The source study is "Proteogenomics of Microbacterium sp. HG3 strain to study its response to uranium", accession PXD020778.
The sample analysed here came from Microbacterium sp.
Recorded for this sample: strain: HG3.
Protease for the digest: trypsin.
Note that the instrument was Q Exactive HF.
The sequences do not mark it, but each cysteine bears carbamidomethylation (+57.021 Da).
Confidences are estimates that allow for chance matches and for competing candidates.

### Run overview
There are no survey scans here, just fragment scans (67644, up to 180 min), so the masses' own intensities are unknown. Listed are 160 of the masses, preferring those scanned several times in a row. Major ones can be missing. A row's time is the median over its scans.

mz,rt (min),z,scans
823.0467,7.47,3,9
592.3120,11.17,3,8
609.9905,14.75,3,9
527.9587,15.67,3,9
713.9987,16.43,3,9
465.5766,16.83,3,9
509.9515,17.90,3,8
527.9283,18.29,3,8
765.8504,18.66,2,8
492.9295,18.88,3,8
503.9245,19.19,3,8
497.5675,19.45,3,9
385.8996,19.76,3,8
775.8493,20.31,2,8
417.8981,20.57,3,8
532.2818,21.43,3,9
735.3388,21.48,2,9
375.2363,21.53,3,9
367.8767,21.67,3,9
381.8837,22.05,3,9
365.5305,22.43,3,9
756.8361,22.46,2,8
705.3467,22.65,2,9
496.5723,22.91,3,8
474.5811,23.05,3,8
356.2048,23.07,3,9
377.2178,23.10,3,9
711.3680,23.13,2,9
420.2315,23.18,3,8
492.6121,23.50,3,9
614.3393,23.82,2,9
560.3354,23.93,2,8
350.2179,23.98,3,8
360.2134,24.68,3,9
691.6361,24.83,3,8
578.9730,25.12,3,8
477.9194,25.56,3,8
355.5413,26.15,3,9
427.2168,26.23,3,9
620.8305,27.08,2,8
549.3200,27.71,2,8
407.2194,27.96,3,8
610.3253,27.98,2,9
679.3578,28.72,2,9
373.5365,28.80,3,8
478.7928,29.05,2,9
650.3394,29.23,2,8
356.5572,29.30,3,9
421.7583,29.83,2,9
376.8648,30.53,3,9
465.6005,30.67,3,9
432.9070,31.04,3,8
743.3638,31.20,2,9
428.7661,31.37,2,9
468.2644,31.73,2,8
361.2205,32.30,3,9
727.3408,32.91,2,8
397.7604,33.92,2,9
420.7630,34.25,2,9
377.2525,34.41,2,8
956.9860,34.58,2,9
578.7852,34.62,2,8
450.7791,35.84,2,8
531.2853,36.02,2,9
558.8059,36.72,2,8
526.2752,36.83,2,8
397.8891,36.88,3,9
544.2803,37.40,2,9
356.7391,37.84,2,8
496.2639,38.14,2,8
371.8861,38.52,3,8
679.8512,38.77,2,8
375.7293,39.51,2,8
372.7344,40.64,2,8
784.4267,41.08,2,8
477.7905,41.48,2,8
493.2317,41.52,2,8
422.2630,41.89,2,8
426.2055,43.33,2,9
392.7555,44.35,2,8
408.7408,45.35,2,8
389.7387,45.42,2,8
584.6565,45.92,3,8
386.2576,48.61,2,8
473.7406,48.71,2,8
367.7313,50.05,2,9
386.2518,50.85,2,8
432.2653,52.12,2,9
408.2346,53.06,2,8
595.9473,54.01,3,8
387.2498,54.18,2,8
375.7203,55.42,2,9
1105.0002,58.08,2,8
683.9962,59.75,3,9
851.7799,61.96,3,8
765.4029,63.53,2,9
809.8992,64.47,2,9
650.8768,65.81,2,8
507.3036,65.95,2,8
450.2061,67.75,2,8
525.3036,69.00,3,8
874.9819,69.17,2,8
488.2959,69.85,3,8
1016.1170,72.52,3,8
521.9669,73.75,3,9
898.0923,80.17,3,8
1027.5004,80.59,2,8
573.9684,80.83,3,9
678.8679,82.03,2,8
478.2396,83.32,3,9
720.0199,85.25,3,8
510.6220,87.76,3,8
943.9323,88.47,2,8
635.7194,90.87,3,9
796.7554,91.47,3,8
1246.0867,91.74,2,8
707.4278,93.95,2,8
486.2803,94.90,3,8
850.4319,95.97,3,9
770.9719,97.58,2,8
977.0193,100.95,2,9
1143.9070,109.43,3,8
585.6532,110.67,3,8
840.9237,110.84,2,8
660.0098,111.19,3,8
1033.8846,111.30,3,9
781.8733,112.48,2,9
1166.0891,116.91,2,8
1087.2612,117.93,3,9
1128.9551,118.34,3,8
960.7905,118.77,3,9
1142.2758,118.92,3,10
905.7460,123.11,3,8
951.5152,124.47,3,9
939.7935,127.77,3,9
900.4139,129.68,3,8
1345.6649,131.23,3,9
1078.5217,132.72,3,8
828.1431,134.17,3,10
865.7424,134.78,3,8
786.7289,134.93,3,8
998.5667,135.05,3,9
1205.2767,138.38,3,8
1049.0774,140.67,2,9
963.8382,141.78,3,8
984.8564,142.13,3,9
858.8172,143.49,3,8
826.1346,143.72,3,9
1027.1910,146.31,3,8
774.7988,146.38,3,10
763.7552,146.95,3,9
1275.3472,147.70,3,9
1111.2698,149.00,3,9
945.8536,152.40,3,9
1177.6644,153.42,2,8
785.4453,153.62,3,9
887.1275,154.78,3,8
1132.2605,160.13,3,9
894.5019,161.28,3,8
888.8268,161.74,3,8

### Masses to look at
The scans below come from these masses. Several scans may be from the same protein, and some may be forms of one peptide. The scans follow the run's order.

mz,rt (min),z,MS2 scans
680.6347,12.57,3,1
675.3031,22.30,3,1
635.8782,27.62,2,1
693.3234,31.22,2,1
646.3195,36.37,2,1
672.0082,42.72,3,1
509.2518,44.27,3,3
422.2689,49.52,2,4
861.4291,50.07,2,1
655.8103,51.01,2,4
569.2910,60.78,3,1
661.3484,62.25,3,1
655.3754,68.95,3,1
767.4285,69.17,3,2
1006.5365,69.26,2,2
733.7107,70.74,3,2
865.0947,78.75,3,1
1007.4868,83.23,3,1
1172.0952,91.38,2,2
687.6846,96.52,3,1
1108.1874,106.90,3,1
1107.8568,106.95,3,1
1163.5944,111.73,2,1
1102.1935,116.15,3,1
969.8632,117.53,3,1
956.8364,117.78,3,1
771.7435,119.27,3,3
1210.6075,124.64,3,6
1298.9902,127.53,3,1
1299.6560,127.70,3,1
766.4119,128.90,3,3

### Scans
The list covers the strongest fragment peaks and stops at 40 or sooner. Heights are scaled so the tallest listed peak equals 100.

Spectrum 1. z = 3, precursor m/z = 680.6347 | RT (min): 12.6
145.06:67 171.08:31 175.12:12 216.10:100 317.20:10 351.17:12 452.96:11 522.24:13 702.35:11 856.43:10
Peptide: SGAYPASEHGYAM(ox)AQGEAAR
Match confidence: probable
Interpreted peaks: 145.06 [b2+] | 175.12 [y1+] | 216.10 [b3+] | 317.20 [y3+] | 702.35 [y7+] | 856.43 [y9-CH4SO+]

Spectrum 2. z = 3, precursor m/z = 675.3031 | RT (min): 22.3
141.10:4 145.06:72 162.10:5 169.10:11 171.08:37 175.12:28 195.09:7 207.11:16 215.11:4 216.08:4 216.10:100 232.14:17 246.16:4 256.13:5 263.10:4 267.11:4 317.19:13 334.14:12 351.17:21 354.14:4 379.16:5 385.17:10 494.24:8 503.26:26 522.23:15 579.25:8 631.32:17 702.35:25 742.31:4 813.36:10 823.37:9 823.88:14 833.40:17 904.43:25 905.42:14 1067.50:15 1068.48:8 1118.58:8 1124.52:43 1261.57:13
Compared with scan 1, the neutral mass is about 15.99 Da lighter. Shared peaks include scan 1's b2+, b3+, y1+, y3+ and y7+.
Peptide: SGAYPASEHGYAMAQGEAAR
Match confidence: confident
Interpreted peaks: 141.10 [PA-CO internal] | 145.06 [b2+] | 169.10 [PA internal] | 175.12 [y1+] | 195.09 [HG internal] | 216.10 [b3+] | 246.16 [y2+] | 256.13 [PAS internal] | 267.11 [EH internal] | 317.19 [y3+] | 351.17 [a4+] | 354.14 [SEH internal] | 379.16 [b4+] | 385.17 [PASE internal] | 503.26 [y5+] | 522.23 [PASEH internal] | 579.25 [PASEHG internal] | 631.32 [y6+] | 702.35 [y7+] | 823.37 [y16++] | 823.88 [y16++ isotope] | 833.40 [y8+] | 904.43 [y9+] | 1067.50 [y10+] | 1124.52 [y11+] | 1261.57 [y12+]

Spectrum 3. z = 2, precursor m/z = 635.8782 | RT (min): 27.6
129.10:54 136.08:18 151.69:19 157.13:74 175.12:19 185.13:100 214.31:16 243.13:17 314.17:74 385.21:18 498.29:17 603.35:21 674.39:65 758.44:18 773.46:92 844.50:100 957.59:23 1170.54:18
Peptide: ALELAVATAQKR
Match confidence: confident
Interpreted peaks: 157.13 [a2+] | 175.12 [y1+] | 185.13 [b2+] | 243.13 [LE internal] | 314.17 [b3+] | 498.29 [b5+] | 603.35 [y5+] | 674.39 [y6+] | 773.46 [y7+] | 844.50 [y8+] | 957.59 [y9+]

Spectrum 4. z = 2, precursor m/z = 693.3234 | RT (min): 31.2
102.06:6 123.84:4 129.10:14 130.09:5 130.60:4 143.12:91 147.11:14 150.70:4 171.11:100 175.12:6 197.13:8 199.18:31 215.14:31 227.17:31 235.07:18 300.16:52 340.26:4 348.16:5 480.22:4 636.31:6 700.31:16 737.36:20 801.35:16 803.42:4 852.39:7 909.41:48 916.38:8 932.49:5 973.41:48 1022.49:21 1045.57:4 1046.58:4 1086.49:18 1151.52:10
Peptide: AVEIGDTGYM(ox)ASR
Match confidence: confident
Interpreted peaks: 102.06 [immonium E] | 143.12 [a2+] | 171.11 [b2+] | 175.12 [y1+] | 300.16 [b3+] | 480.22 [y4+] | 636.31 [y6-CH4SO+] | 700.31 [y6+] | 737.36 [y7-CH4SO+] | 801.35 [y7+] | 852.39 [y8-CH4SO+] | 909.41 [y9-CH4SO+] | 916.38 [y8+] | 973.41 [y9+] | 1022.49 [y10-CH4SO+] | 1086.49 [y10+]

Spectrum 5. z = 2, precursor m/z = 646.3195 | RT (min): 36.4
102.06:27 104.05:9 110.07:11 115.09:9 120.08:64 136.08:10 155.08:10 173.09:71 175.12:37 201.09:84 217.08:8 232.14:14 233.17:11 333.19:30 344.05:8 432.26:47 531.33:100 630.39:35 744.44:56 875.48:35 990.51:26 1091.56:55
Peptide: AETDMNVVVTGR
Match confidence: confident
Protein: a variant or close relative of Ribonuclease PH (rph, A0AAJ6AQ57, Microbacterium maritypicum)
Interpreted peaks: 102.06 [immonium E] | 104.05 [immonium M] | 173.09 [a2+] | 175.12 [y1+] | 201.09 [b2+] | 217.08 [TD internal] | 232.14 [y2+] | 333.19 [y3+] | 432.26 [y4+] | 531.33 [y5+] | 630.39 [y6+] | 744.44 [y7+] | 875.48 [y8+] | 990.51 [y9+] | 1091.56 [y10+]

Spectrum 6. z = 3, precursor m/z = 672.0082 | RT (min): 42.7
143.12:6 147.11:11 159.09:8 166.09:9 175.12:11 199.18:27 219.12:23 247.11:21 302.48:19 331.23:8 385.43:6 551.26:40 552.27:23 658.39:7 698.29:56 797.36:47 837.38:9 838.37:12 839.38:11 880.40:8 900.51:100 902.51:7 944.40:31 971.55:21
Peptide: HGAEGVM(ox)VM(ox)VAPNGTTVALK
Match confidence: probable
Interpreted peaks: 147.11 [y1+] | 219.12 [VM(ox)-CO internal] | 247.11 [VM(ox) internal] | 331.23 [y3+] | 551.26 [b6+] | 698.29 [b7+] | 797.36 [b8+] | 880.40 [b9-CH4SO+] | 900.51 [y9+] | 944.40 [b9+] | 971.55 [y10+]

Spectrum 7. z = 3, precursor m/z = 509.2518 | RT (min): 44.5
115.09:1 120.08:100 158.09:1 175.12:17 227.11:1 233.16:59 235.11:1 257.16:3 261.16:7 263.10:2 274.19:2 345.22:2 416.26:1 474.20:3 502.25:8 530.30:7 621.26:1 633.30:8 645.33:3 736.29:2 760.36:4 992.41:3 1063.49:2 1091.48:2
Peptide: FIFDSRDDNAAVR
Match confidence: confident
Protein: Succinate dehydrogenase iron-sulfur subunit (NMQ05_06185, A0ACD4B9V7, Microbacterium maritypicum)
Interpreted peaks: 120.08 [immonium F] | 158.09 [y1-NH3+] | 175.12 [y1+] | 233.16 [a2+] | 235.11 [FD-CO internal] | 257.16 [y2-NH3+] | 261.16 [b2+] | 263.10 [FD internal] | 274.19 [y2+] | 345.22 [y3+] | 416.26 [y4+] | 474.20 [DSRD internal] | 502.25 [y9++] | 530.30 [y5+] | 633.30 [y11++] | 645.33 [y6+] | 760.36 [y7+]

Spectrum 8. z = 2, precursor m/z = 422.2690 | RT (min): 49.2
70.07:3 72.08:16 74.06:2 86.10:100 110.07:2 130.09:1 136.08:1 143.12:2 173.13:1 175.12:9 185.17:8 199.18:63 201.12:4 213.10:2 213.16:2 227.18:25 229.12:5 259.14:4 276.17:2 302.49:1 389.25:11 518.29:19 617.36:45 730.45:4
Peptide: LLVELTR
Match confidence: confident
Interpreted peaks: 72.08 [immonium V] | 74.06 [immonium T] | 86.10 [immonium L/I] | 175.12 [y1+] | 185.17 [LV-CO internal] | 199.18 [a2+] | 201.12 [VE-CO internal] | 213.16 [LV internal] | 227.18 [b2+] | 229.12 [VE internal] | 259.14 [y2-NH3+] | 276.17 [y2+] | 389.25 [y3+] | 518.29 [y4+] | 617.36 [y5+] | 730.45 [y6+]

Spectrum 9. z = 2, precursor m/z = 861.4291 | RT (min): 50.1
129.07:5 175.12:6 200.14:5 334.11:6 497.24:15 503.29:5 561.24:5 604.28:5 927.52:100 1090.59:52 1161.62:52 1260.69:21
Peptide: AGGEM(ox)VAYPVVETVQR
Match confidence: probable
Interpreted peaks: 129.07 [b2+] | 175.12 [y1+] | 497.24 [b6-CH4SO+] | 503.29 [y4+] | 561.24 [b6+] | 927.52 [y8+] | 1090.59 [y9+] | 1161.62 [y10+] | 1260.69 [y11+]

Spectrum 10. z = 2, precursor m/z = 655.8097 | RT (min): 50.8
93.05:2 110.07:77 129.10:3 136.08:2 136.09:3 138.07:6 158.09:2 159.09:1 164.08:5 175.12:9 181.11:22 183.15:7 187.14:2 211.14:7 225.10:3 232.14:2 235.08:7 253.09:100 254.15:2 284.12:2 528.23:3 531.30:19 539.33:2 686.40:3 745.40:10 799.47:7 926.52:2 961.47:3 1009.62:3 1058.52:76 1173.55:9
Peptide: HDPTDVDWLGR
Match confidence: confident
Interpreted peaks: 110.07 [immonium H] | 158.09 [y1-NH3+] | 159.09 [immonium W] | 175.12 [y1+] | 225.10 [a2+] | 232.14 [y2+] | 235.08 [b2-H2O+] | 253.09 [b2+] | 528.23 [PTDVD internal] | 531.30 [y4+] | 745.40 [y6+] | 961.47 [y8+] | 1058.52 [y9+] | 1173.55 [y10+]

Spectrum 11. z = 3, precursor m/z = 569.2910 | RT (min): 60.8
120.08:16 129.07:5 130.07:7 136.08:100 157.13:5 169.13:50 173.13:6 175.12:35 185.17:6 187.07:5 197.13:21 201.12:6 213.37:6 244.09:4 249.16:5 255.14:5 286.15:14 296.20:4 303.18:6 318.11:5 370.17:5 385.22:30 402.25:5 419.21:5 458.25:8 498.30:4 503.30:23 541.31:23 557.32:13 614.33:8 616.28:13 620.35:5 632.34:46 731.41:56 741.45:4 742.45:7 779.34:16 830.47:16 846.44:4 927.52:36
Relative to scan 9, this peptide measures about 15.99 Da lighter. The peaks in common include scan 9's b2+, y1+, y4+ and y8+.
Peptide: AGGEMVAYPVVETVQR
Match confidence: confident
Interpreted peaks: 129.07 [b2+] | 136.08 [immonium Y] | 169.13 [PV-CO internal] | 173.13 [TV-CO internal] | 175.12 [y1+] | 187.07 [GE internal] | 197.13 [PV internal] | 201.12 [TV internal] | 244.09 [GGE internal] | 286.15 [y2-NH3+] | 296.20 [PVV internal] | 303.18 [y2+] | 318.11 [GEM internal] | 385.22 [y3-NH3+] | 402.25 [y3+] | 503.30 [y4+] | 614.33 [y5-H2O+] | 616.28 [b7+] | 632.34 [y5+] | 731.41 [y6+] | 779.34 [b8+] | 830.47 [y7+] | 927.52 [y8+]

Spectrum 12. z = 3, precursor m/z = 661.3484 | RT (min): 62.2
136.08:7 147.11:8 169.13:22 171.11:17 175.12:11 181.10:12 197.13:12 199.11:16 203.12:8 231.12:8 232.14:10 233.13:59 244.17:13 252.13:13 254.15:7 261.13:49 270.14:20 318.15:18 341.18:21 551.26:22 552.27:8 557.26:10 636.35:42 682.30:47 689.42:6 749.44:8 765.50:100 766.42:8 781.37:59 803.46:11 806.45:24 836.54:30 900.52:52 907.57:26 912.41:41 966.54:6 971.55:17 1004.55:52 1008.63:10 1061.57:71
Against scan 6, this peptide measures about 31.98 Da lighter. Recurring here: scan 6's b6+, y1+, y9+ and y10+. Moved by the same mass: scan 6's b9+ to 912.41.
Peptide: HGAEGVMVMVAPNGTTVALK
Match confidence: probable
Interpreted peaks: 147.11 [y1+] | 551.26 [b6+] | 682.30 [b7+] | 689.42 [y7+] | 781.37 [b8+] | 803.46 [y8+] | 900.52 [y9+] | 912.41 [b9+] | 971.55 [y10+]

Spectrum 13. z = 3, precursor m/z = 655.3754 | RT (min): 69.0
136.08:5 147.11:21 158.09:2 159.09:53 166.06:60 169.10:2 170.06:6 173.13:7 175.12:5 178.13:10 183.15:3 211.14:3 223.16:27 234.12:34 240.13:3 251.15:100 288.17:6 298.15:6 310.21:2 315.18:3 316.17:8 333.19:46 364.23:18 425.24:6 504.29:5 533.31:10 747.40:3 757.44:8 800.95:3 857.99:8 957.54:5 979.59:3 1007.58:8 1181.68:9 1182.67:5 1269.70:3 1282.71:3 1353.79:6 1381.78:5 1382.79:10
Peptide: IHLAYRPGVPLVDTVWK
Match confidence: probable
Interpreted peaks: 136.08 [immonium Y] | 147.11 [y1+] | 159.09 [immonium W] | 183.15 [PL-CO internal] | 211.14 [PL internal] | 223.16 [a2+] | 251.15 [b2+] | 310.21 [VPL internal] | 315.18 [y2-H2O+] | 316.17 [y2-NH3+] | 333.19 [y2+] | 364.23 [b3+] | 425.24 [PLVD internal] | 504.29 [b9++] | 533.31 [y4+] | 747.40 [y6+] | 800.95 [y14++] | 957.54 [y8+] | 979.59 [a9+] | 1007.58 [b9+]

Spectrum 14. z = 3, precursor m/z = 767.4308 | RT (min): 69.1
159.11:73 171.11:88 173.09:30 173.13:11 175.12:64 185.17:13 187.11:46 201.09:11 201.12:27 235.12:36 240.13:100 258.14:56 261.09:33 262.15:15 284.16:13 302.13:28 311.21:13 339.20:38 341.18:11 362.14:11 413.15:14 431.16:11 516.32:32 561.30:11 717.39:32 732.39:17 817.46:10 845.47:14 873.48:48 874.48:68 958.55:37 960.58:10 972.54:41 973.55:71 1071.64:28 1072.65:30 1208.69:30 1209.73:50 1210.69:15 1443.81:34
Peptide: GISVTAEVTPHHLLLTDELVR
Match confidence: probable
Interpreted peaks: 159.11 [SV-CO internal] | 171.11 [b2+] | 173.09 [TA internal] | 173.13 [IS-CO internal] | 175.12 [y1+] | 187.11 [SV internal] | 201.09 [AE internal] | 201.12 [IS internal] | 235.12 [PH internal] | 240.13 [b3-H2O+] | 258.14 [b3+] | 302.13 [TAE internal] | 339.20 [b4-H2O+] | 516.32 [y4+] | 732.39 [y6+] | 845.47 [y7+] | 958.55 [y8+] | 972.54 [y17++] | 1071.64 [y9+] | 1072.65 [y9+ isotope] | 1208.69 [y10+]
Apparently also in the isolation window: METSIVGVGVGITDR (2+, m/z 767.40): 261.09 [b2+] | 362.14 [b3+] | 561.30 [y5+] | 717.39 [y7+] | 873.48 [y9+]

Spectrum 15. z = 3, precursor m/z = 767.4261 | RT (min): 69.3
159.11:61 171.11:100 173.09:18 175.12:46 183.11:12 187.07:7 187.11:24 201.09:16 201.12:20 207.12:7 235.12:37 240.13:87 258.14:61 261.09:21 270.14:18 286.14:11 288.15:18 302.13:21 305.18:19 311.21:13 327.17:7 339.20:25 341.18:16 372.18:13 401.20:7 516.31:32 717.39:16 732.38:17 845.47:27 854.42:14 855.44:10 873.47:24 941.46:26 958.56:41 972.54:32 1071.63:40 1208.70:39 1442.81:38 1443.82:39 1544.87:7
Same precursor as scan 14 and at about the same time. Shared peaks include scan 14's y1+, y4+, y6+, y7+, y8+, y9+, y10+ and y17++.
Peptide: GISVTAEVTPHHLLLTDELVR
Match confidence: confident
Interpreted peaks: 159.11 [SV-CO internal] | 171.11 [b2+] | 173.09 [TA internal] | 175.12 [y1+] | 183.11 [IS-H2O internal] | 187.11 [SV internal] | 201.09 [AE internal] | 201.12 [IS internal] | 207.12 [PH-CO internal] | 235.12 [PH internal] | 240.13 [b3-H2O+] | 258.14 [b3+] | 270.14 [SVT-H2O internal] | 288.15 [SVT internal] | 302.13 [TAE internal] | 339.20 [b4-H2O+] | 372.18 [PHH internal] | 516.31 [y4+] | 732.38 [y6+] | 845.47 [y7+] | 958.56 [y8+] | 972.54 [y17++] | 1071.63 [y9+] | 1208.70 [y10+] | 1442.81 [y12+] | 1443.82 [y12+ isotope]

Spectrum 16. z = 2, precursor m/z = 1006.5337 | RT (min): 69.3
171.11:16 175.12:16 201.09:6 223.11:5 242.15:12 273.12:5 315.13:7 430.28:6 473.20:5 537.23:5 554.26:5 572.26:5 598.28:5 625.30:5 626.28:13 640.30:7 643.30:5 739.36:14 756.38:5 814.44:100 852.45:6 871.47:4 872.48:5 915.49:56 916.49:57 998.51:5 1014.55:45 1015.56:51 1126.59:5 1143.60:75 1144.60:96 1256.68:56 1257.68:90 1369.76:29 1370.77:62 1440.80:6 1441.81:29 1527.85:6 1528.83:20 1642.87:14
Peptide: VAAENSALLEVTPGTEAALR
Match confidence: confident
Interpreted peaks: 171.11 [b2+] | 175.12 [y1+] | 201.09 [AE internal] | 242.15 [b3+] | 273.12 [NSA internal] | 315.13 [AEN internal] | 430.28 [y4+] | 554.26 [b6-H2O+] | 572.26 [b6+] | 625.30 [b7-H2O+] | 626.28 [b7-NH3+] | 643.30 [b7+] | 739.36 [b8-NH3+] | 756.38 [b8+] | 814.44 [y8+] | 852.45 [b9-NH3+] | 915.49 [y9+] | 916.49 [y9+ isotope] | 998.51 [b10+] | 1014.55 [y10+] | 1015.56 [y10+ isotope] | 1143.60 [y11+] | 1144.60 [y11+ isotope] | 1256.68 [y12+] | 1369.76 [y13+] | 1440.80 [y14+] | 1527.85 [y15+]

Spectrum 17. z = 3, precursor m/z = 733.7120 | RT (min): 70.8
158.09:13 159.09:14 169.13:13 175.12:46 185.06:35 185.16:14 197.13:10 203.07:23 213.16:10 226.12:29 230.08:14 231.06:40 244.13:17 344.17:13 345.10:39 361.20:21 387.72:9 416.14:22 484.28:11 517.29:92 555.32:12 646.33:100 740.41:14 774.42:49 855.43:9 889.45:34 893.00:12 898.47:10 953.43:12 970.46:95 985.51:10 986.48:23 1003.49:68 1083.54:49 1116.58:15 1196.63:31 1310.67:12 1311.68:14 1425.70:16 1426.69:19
Peptide: DDNAAVRLDILNDKEGVWR
Match confidence: confident
Protein: Succinate dehydrogenase iron-sulfur subunit (NMQ05_06185, A0ACD4B9V7, Microbacterium maritypicum)
Interpreted peaks: 158.09 [y1-NH3+] | 159.09 [immonium W] | 175.12 [y1+] | 203.07 [a2+] | 230.08 [DN internal] | 231.06 [b2+] | 244.13 [DK internal] | 344.17 [y2-NH3+] | 345.10 [b3+] | 361.20 [y2+] | 387.72 [y6++] | 416.14 [b4+] | 484.28 [VRLD internal] | 517.29 [y4+] | 646.33 [y5+] | 774.42 [y6+] | 855.43 [b8+] | 889.45 [y7+] | 953.43 [b9-NH3+] | 970.46 [b9+] | 986.48 [y8-NH3+] | 1003.49 [y8+] | 1083.54 [b10+] | 1116.58 [y9+] | 1196.63 [b11+] | 1310.67 [b12+] | 1311.68 [b12+ isotope] | 1425.70 [b13+] | 1426.69 [b13+ isotope]

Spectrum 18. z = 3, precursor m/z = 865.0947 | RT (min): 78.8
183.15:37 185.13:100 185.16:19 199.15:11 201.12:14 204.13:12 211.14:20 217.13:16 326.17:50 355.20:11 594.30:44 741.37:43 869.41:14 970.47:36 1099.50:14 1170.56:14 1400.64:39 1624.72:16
Peptide: LAFPLDIQASHTEAETQFGYQAR
Match confidence: probable
Interpreted peaks: 183.15 [PL-CO internal] | 185.13 [b2+] | 211.14 [PL internal] | 326.17 [PLD internal] | 594.30 [y5+] | 741.37 [y6+] | 970.47 [y8+] | 1099.50 [y9+] | 1170.56 [y10+] | 1400.64 [y12+] | 1624.72 [y14+]

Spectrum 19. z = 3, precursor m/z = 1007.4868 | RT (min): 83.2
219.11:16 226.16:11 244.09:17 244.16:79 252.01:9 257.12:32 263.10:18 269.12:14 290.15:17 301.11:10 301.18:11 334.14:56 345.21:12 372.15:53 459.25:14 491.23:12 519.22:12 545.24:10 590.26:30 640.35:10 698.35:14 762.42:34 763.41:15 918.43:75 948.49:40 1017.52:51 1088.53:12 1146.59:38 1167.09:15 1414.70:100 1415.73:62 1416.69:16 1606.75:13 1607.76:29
Peptide: AGQDFAVGYSPERIDPGNPTWGFVNTPK
Match confidence: probable
Interpreted peaks: 219.11 [FA internal] | 226.16 [y2-H2O+] | 244.09 [QD internal] | 244.16 [y2+] | 257.12 [b3+] | 263.10 [DF internal] | 269.12 [PGN internal] | 301.11 [GQD internal] | 334.14 [DFA internal] | 345.21 [y3+] | 372.15 [b4+] | 459.25 [y4+] | 491.23 [a5+] | 519.22 [b5+] | 590.26 [b6+] | 762.42 [y7+] | 948.49 [y8+] | 1146.59 [y10+] | 1414.70 [y13+] | 1606.75 [b15+]

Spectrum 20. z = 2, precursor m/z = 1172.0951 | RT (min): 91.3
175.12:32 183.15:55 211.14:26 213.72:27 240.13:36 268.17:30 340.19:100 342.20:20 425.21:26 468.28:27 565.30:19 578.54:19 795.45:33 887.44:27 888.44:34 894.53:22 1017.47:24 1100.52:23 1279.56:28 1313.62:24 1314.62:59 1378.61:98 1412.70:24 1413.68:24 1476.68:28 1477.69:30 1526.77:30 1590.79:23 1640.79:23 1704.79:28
Peptide: GLPLEKDLVVDM(ox)EPFFASYR picked at isotope +1
Match confidence: probable
Protein: Succinate dehydrogenase iron-sulfur subunit (NMQ05_06185, A0ACD4B9V7, Microbacterium maritypicum)
Interpreted peaks: 175.12 [y1+] | 268.17 [b3+] | 425.21 [y3+] | 887.44 [y7+] | 888.44 [y7+ isotope] | 1313.62 [y11-CH4SO+] | 1314.62 [y11-CH4SO+ isotope] | 1476.68 [y12+] | 1477.69 [y12+ isotope] | 1640.79 [y14-CH4SO+] | 1704.79 [y14+]

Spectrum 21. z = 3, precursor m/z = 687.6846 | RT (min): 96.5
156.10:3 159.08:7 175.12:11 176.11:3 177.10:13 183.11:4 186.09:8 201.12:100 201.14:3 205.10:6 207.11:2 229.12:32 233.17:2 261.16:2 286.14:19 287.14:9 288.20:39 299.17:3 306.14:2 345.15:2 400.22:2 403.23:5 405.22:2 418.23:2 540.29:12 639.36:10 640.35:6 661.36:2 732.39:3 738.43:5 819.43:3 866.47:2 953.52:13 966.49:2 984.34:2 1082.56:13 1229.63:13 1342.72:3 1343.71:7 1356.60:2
Peptide: DLGFTGQLFESQVVHDLR
Match confidence: confident
Interpreted peaks: 159.08 [TG internal] | 175.12 [y1+] | 177.10 [GF-CO internal] | 186.09 [GQ internal] | 201.12 [a2+] | 205.10 [GF internal] | 229.12 [b2+] | 233.17 [LF-CO internal] | 261.16 [LF internal] | 286.14 [b3+] | 287.14 [TGQ internal] | 288.20 [y2+] | 299.17 [GQL internal] | 306.14 [GFT internal] | 400.22 [TGQL internal] | 403.23 [y3+] | 540.29 [y4+] | 639.36 [y5+] | 738.43 [y6+] | 953.52 [y8+] | 1082.56 [y9+] | 1229.63 [y10+] | 1342.72 [y11+]

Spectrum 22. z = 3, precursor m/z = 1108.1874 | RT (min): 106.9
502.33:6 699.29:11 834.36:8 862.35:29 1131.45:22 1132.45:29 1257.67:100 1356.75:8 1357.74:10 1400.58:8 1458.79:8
Peptide: TAACSHAYPGDPGN(deam)FGM(ox)LTVPSDELVDLLTR picked at isotope +1
Match confidence: possible
Could also be: TAACSHAYPGDPGNFGM(ox)LTVPSDELVDLLTR picked at isotope +2 [unlikely]
Interpreted peaks for the leading candidate: 502.33 [y4+] | 699.29 [b7+] | 834.36 [a8+] | 862.35 [b8+] | 1131.45 [b11+] | 1132.45 [b11+ isotope] | 1257.67 [y11+] | 1356.75 [y12+] | 1357.74 [y12+ isotope]

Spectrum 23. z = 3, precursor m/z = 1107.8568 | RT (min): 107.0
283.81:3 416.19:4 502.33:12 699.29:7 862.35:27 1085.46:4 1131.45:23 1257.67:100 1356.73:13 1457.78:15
Peptide: TAACSHAYPGDPGNFGM(ox)LTVPSDELVDLLTR picked at isotope +1
Match confidence: possible
Could also be: TAACSHAYPGDPGN(deam)FGM(ox)LTVPSDELVDLLTR [unlikely]
Interpreted peaks for the leading candidate: 416.19 [PGNF internal] | 502.33 [y4+] | 699.29 [b7+] | 862.35 [b8+] | 1131.45 [b11+] | 1257.67 [y11+] | 1356.73 [y12+] | 1457.78 [y13+]

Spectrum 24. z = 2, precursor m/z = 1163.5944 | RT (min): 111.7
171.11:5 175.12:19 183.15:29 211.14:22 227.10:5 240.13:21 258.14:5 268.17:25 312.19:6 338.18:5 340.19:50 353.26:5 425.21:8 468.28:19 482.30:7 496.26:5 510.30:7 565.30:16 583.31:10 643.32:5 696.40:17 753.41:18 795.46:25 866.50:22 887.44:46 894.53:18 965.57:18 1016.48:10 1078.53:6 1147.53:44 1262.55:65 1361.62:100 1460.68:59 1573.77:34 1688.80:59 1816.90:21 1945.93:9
Peptide: GLPLEKDLVVDMEPFFASYR
Match confidence: confident
Protein: Succinate dehydrogenase iron-sulfur subunit (NMQ05_06185, A0ACD4B9V7, Microbacterium maritypicum)
Interpreted peaks: 171.11 [b2+] | 175.12 [y1+] | 183.15 [LP-CO internal] | 211.14 [LP internal] | 227.10 [EP internal] | 240.13 [EK-H2O internal] | 258.14 [EK internal] | 268.17 [b3+] | 338.18 [y2+] | 340.19 [PLE internal] | 425.21 [y3+] | 468.28 [PLEK internal] | 482.30 [a5+] | 496.26 [y4+] | 510.30 [b5+] | 643.32 [y5+] | 696.40 [PLEKDL internal] | 753.41 [b7+] | 866.50 [b8+] | 887.44 [y7+] | 965.57 [b9+] | 1016.48 [y8+] | 1078.53 [y18++] | 1147.53 [y9+] | 1262.55 [y10+] | 1361.62 [y11+] | 1460.68 [y12+] | 1573.77 [y13+] | 1688.80 [y14+] | 1816.90 [y15+] | 1945.93 [y16+]

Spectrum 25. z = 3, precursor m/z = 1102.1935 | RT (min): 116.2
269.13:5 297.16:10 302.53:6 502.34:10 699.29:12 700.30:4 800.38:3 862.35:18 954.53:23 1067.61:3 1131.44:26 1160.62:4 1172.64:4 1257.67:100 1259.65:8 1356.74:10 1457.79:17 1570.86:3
Peptide: TAACSHAYPGDPGNFGMLTVPSDELVDLLTR
Match confidence: probable
Interpreted peaks: 269.13 [PGN internal] | 502.34 [y4+] | 699.29 [b7+] | 862.35 [b8+] | 1131.44 [b11+] | 1160.62 [y10+] | 1257.67 [y11+] | 1356.74 [y12+] | 1457.79 [y13+] | 1570.86 [y14+]

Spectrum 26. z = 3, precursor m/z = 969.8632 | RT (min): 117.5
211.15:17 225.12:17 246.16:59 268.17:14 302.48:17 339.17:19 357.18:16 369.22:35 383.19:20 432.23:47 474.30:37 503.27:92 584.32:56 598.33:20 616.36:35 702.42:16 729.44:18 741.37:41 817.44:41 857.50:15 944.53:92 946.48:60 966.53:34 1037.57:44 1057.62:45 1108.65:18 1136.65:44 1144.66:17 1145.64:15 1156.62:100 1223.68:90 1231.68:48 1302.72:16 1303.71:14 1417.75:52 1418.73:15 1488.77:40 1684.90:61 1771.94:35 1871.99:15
Peptide: QRDVVSPLAAVSPVADASSISQLIAWAR
Match confidence: confident
Interpreted peaks: 211.15 [PL internal] | 246.16 [y2+] | 268.17 [PVA internal] | 357.18 [VADA internal] | 369.22 [SPLA internal] | 383.19 [b7-NH3++] | 432.23 [y3+] | 503.27 [y4+] | 598.33 [b5+] | 616.36 [y5+] | 729.44 [y6+] | 857.50 [y7+] | 944.53 [y8+] | 966.53 [b9+] | 1037.57 [b10+] | 1057.62 [y9+] | 1108.65 [a11+] | 1136.65 [b11+] | 1144.66 [y10+] | 1223.68 [b12+] | 1231.68 [y11+] | 1302.72 [y12+] | 1303.71 [b13-NH3+] | 1417.75 [y13+] | 1488.77 [y14+] | 1684.90 [y16+] | 1771.94 [y17+]

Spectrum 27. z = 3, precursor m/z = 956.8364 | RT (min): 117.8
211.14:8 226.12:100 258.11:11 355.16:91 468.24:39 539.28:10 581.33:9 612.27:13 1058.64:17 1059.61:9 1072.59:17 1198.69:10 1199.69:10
Peptide: ADAPQELLTALAGLDDTDTRLAITVER
Match confidence: possible
Interpreted peaks: 226.12 [PQ internal] | 258.11 [b3+] | 355.16 [b4+] | 612.27 [b6+] | 1058.64 [y9+] | 1072.59 [y20++]

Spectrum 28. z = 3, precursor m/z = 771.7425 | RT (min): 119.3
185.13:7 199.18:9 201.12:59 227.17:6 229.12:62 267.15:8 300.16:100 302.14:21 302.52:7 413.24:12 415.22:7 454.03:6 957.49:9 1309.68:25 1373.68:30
Peptide: DLALLSDVLPTAFHGLM(ox)EAGVK
Match confidence: possible
Interpreted peaks: 185.13 [LA internal] | 199.18 [LL-CO internal] | 201.12 [a2+] | 227.17 [LL internal] | 229.12 [b2+] | 300.16 [b3+] | 302.14 [SDV internal] | 413.24 [b4+] | 415.22 [LSDV internal] | 957.49 [y9+] | 1309.68 [y13-CH4SO+] | 1373.68 [y13+]

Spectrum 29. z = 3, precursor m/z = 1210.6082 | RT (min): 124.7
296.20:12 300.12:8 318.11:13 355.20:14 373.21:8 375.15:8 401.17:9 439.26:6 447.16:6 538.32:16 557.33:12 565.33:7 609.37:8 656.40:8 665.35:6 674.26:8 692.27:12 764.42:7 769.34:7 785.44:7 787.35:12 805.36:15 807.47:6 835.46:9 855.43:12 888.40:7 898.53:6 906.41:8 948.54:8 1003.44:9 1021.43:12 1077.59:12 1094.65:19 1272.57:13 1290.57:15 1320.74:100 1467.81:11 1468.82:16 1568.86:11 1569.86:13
Peptide: DTTTGDTLTDPTAPVVLESM(ox)TFPEPVIEVAIEPK
Match confidence: probable
Interpreted peaks: 296.20 [PVV internal] | 300.12 [b3-H2O+] | 355.20 [y3-H2O+] | 373.21 [y3+] | 375.15 [TTGD internal] | 401.17 [b4-H2O+] | 439.26 [EPVI internal] | 538.32 [PVVLE internal] | 557.33 [y5+] | 565.33 [PTAPVV internal] | 609.37 [PVIEVA internal] | 656.40 [y6+] | 665.35 [PEPVIE internal] | 674.26 [b7-H2O+] | 692.27 [b7+] | 785.44 [y7+] | 787.35 [b8-H2O+] | 805.36 [b8+] | 888.40 [b9-H2O+] | 898.53 [y8+] | 906.41 [b9+] | 1021.43 [b10+] | 1094.65 [y10+] | 1272.57 [b13-H2O+] | 1290.57 [b13+] | 1320.74 [y12+] | 1467.81 [y13+] | 1468.82 [y13+ isotope] | 1568.86 [y14+] | 1569.86 [y14+ isotope]

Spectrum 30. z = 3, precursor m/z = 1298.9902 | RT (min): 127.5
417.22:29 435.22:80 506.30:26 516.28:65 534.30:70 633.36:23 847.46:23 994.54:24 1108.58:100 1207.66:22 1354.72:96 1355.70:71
Peptide: TYLGVVDDESGLYYLRPETAQGIFVNFSNVLTASR
Match confidence: possible
Interpreted peaks: 417.22 [b4-H2O+] | 435.22 [b4+] | 506.30 [a5+] | 516.28 [b5-H2O+] | 534.30 [b5+] | 633.36 [b6+] | 847.46 [y8+] | 994.54 [y9+] | 1108.58 [y10+] | 1207.66 [y11+] | 1354.72 [y12+]

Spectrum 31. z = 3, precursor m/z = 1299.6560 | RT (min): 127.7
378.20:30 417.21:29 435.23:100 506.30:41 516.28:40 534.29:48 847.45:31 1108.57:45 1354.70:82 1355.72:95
Peptide: TYLGVVDDESGLYYLRPETAQGIFVNFSNVLTASR picked at isotope +2
Match confidence: possible
Could also be: TYLGVVDDESGLYYLRPETAQ(deam)GIFVNFSNVLTASR picked at isotope +1 [unlikely]
Interpreted peaks for the leading candidate: 378.20 [b3+] | 417.21 [b4-H2O+] | 435.23 [b4+] | 516.28 [b5-H2O+] | 534.29 [b5+] | 847.45 [y8+] | 1108.57 [y10+] | 1354.70 [y12+]

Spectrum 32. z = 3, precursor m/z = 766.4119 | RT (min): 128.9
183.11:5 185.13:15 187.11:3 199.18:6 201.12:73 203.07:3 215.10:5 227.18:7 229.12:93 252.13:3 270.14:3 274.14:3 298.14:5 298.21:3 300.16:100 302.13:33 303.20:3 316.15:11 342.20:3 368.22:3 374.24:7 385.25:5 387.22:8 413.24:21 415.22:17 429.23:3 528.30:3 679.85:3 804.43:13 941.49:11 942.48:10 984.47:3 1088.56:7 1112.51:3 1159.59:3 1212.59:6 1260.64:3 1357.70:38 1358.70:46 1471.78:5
Peptide: DLALLSDVLPTAFHGLMEAGVK
Match confidence: confident
Interpreted peaks: 185.13 [LA internal] | 187.11 [DV-CO internal] | 199.18 [LL-CO internal] | 201.12 [a2+] | 203.07 [SD internal] | 215.10 [DV internal] | 227.18 [LL internal] | 229.12 [b2+] | 252.13 [PTA-H2O internal] | 270.14 [PTA internal] | 298.14 [LSD-H2O internal] | 298.21 [LAL internal] | 300.16 [b3+] | 302.13 [SDV internal] | 303.20 [y3+] | 316.15 [LSD internal] | 374.24 [y4+] | 385.25 [a4+] | 413.24 [b4+] | 415.22 [LSDV internal] | 429.23 [LLSD internal] | 804.43 [y8+] | 941.49 [y9+] | 1088.56 [y10+] | 1159.59 [y11+] | 1260.64 [y12+] | 1357.70 [y13+] | 1358.70 [y13+ isotope]

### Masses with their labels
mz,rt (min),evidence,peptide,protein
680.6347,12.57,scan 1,SGAYPASEHGYAM(ox)AQGEAAR,-
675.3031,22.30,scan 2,SGAYPASEHGYAMAQGEAAR,-
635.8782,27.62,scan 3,ALELAVATAQKR,-
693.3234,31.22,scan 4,AVEIGDTGYM(ox)ASR,-
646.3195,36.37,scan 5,AETDMNVVVTGR,a variant or close relative of rph
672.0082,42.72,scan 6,HGAEGVM(ox)VM(ox)VAPNGTTVALK,-
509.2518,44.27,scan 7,FIFDSRDDNAAVR,Succinate dehydrogenase iron-sulfur subunit (A0ACD4B9V7)
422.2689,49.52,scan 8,LLVELTR,-
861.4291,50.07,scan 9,AGGEM(ox)VAYPVVETVQR,-
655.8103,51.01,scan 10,HDPTDVDWLGR,-
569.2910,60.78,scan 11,AGGEMVAYPVVETVQR,-
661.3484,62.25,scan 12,HGAEGVMVMVAPNGTTVALK,-
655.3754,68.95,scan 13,IHLAYRPGVPLVDTVWK,-
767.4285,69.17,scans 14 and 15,GISVTAEVTPHHLLLTDELVR,-
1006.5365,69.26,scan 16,VAAENSALLEVTPGTEAALR,-
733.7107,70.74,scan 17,DDNAAVRLDILNDKEGVWR,Succinate dehydrogenase iron-sulfur subunit (A0ACD4B9V7)
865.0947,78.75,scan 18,LAFPLDIQASHTEAETQFGYQAR,-
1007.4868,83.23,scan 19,AGQDFAVGYSPERIDPGNPTWGFVNTPK,-
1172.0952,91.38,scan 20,GLPLEKDLVVDM(ox)EPFFASYR picked at isotope +1,Succinate dehydrogenase iron-sulfur subunit (A0ACD4B9V7)
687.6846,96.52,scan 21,DLGFTGQLFESQVVHDLR,-
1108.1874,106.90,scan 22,TAACSHAYPGDPGN(deam)FGM(ox)LTVPSDELVDLLTR picked at isotope +1 (only a guess),-
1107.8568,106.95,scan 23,TAACSHAYPGDPGNFGM(ox)LTVPSDELVDLLTR picked at isotope +1 (only a guess),-
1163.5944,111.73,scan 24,GLPLEKDLVVDMEPFFASYR,Succinate dehydrogenase iron-sulfur subunit (A0ACD4B9V7)
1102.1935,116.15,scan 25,TAACSHAYPGDPGNFGMLTVPSDELVDLLTR,-
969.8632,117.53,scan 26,QRDVVSPLAAVSPVADASSISQLIAWAR,-
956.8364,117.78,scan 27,ADAPQELLTALAGLDDTDTRLAITVER (uncertain),-
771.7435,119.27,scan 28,DLALLSDVLPTAFHGLM(ox)EAGVK (uncertain),-
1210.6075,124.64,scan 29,DTTTGDTLTDPTAPVVLESM(ox)TFPEPVIEVAIEPK,-
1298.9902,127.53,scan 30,TYLGVVDDESGLYYLRPETAQGIFVNFSNVLTASR (uncertain),-
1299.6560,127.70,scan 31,TYLGVVDDESGLYYLRPETAQGIFVNFSNVLTASR picked at isotope +2 (uncertain),-
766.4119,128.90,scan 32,DLALLSDVLPTAFHGLMEAGVK,-

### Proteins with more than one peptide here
- Scans 7, 17, 20 and 24: 3 peptides of Succinate dehydrogenase iron-sulfur subunit (NMQ05_06185, A0ACD4B9V7, Microbacterium maritypicum). These scans cover residues 114-133 and 198-222 of its 255 residues.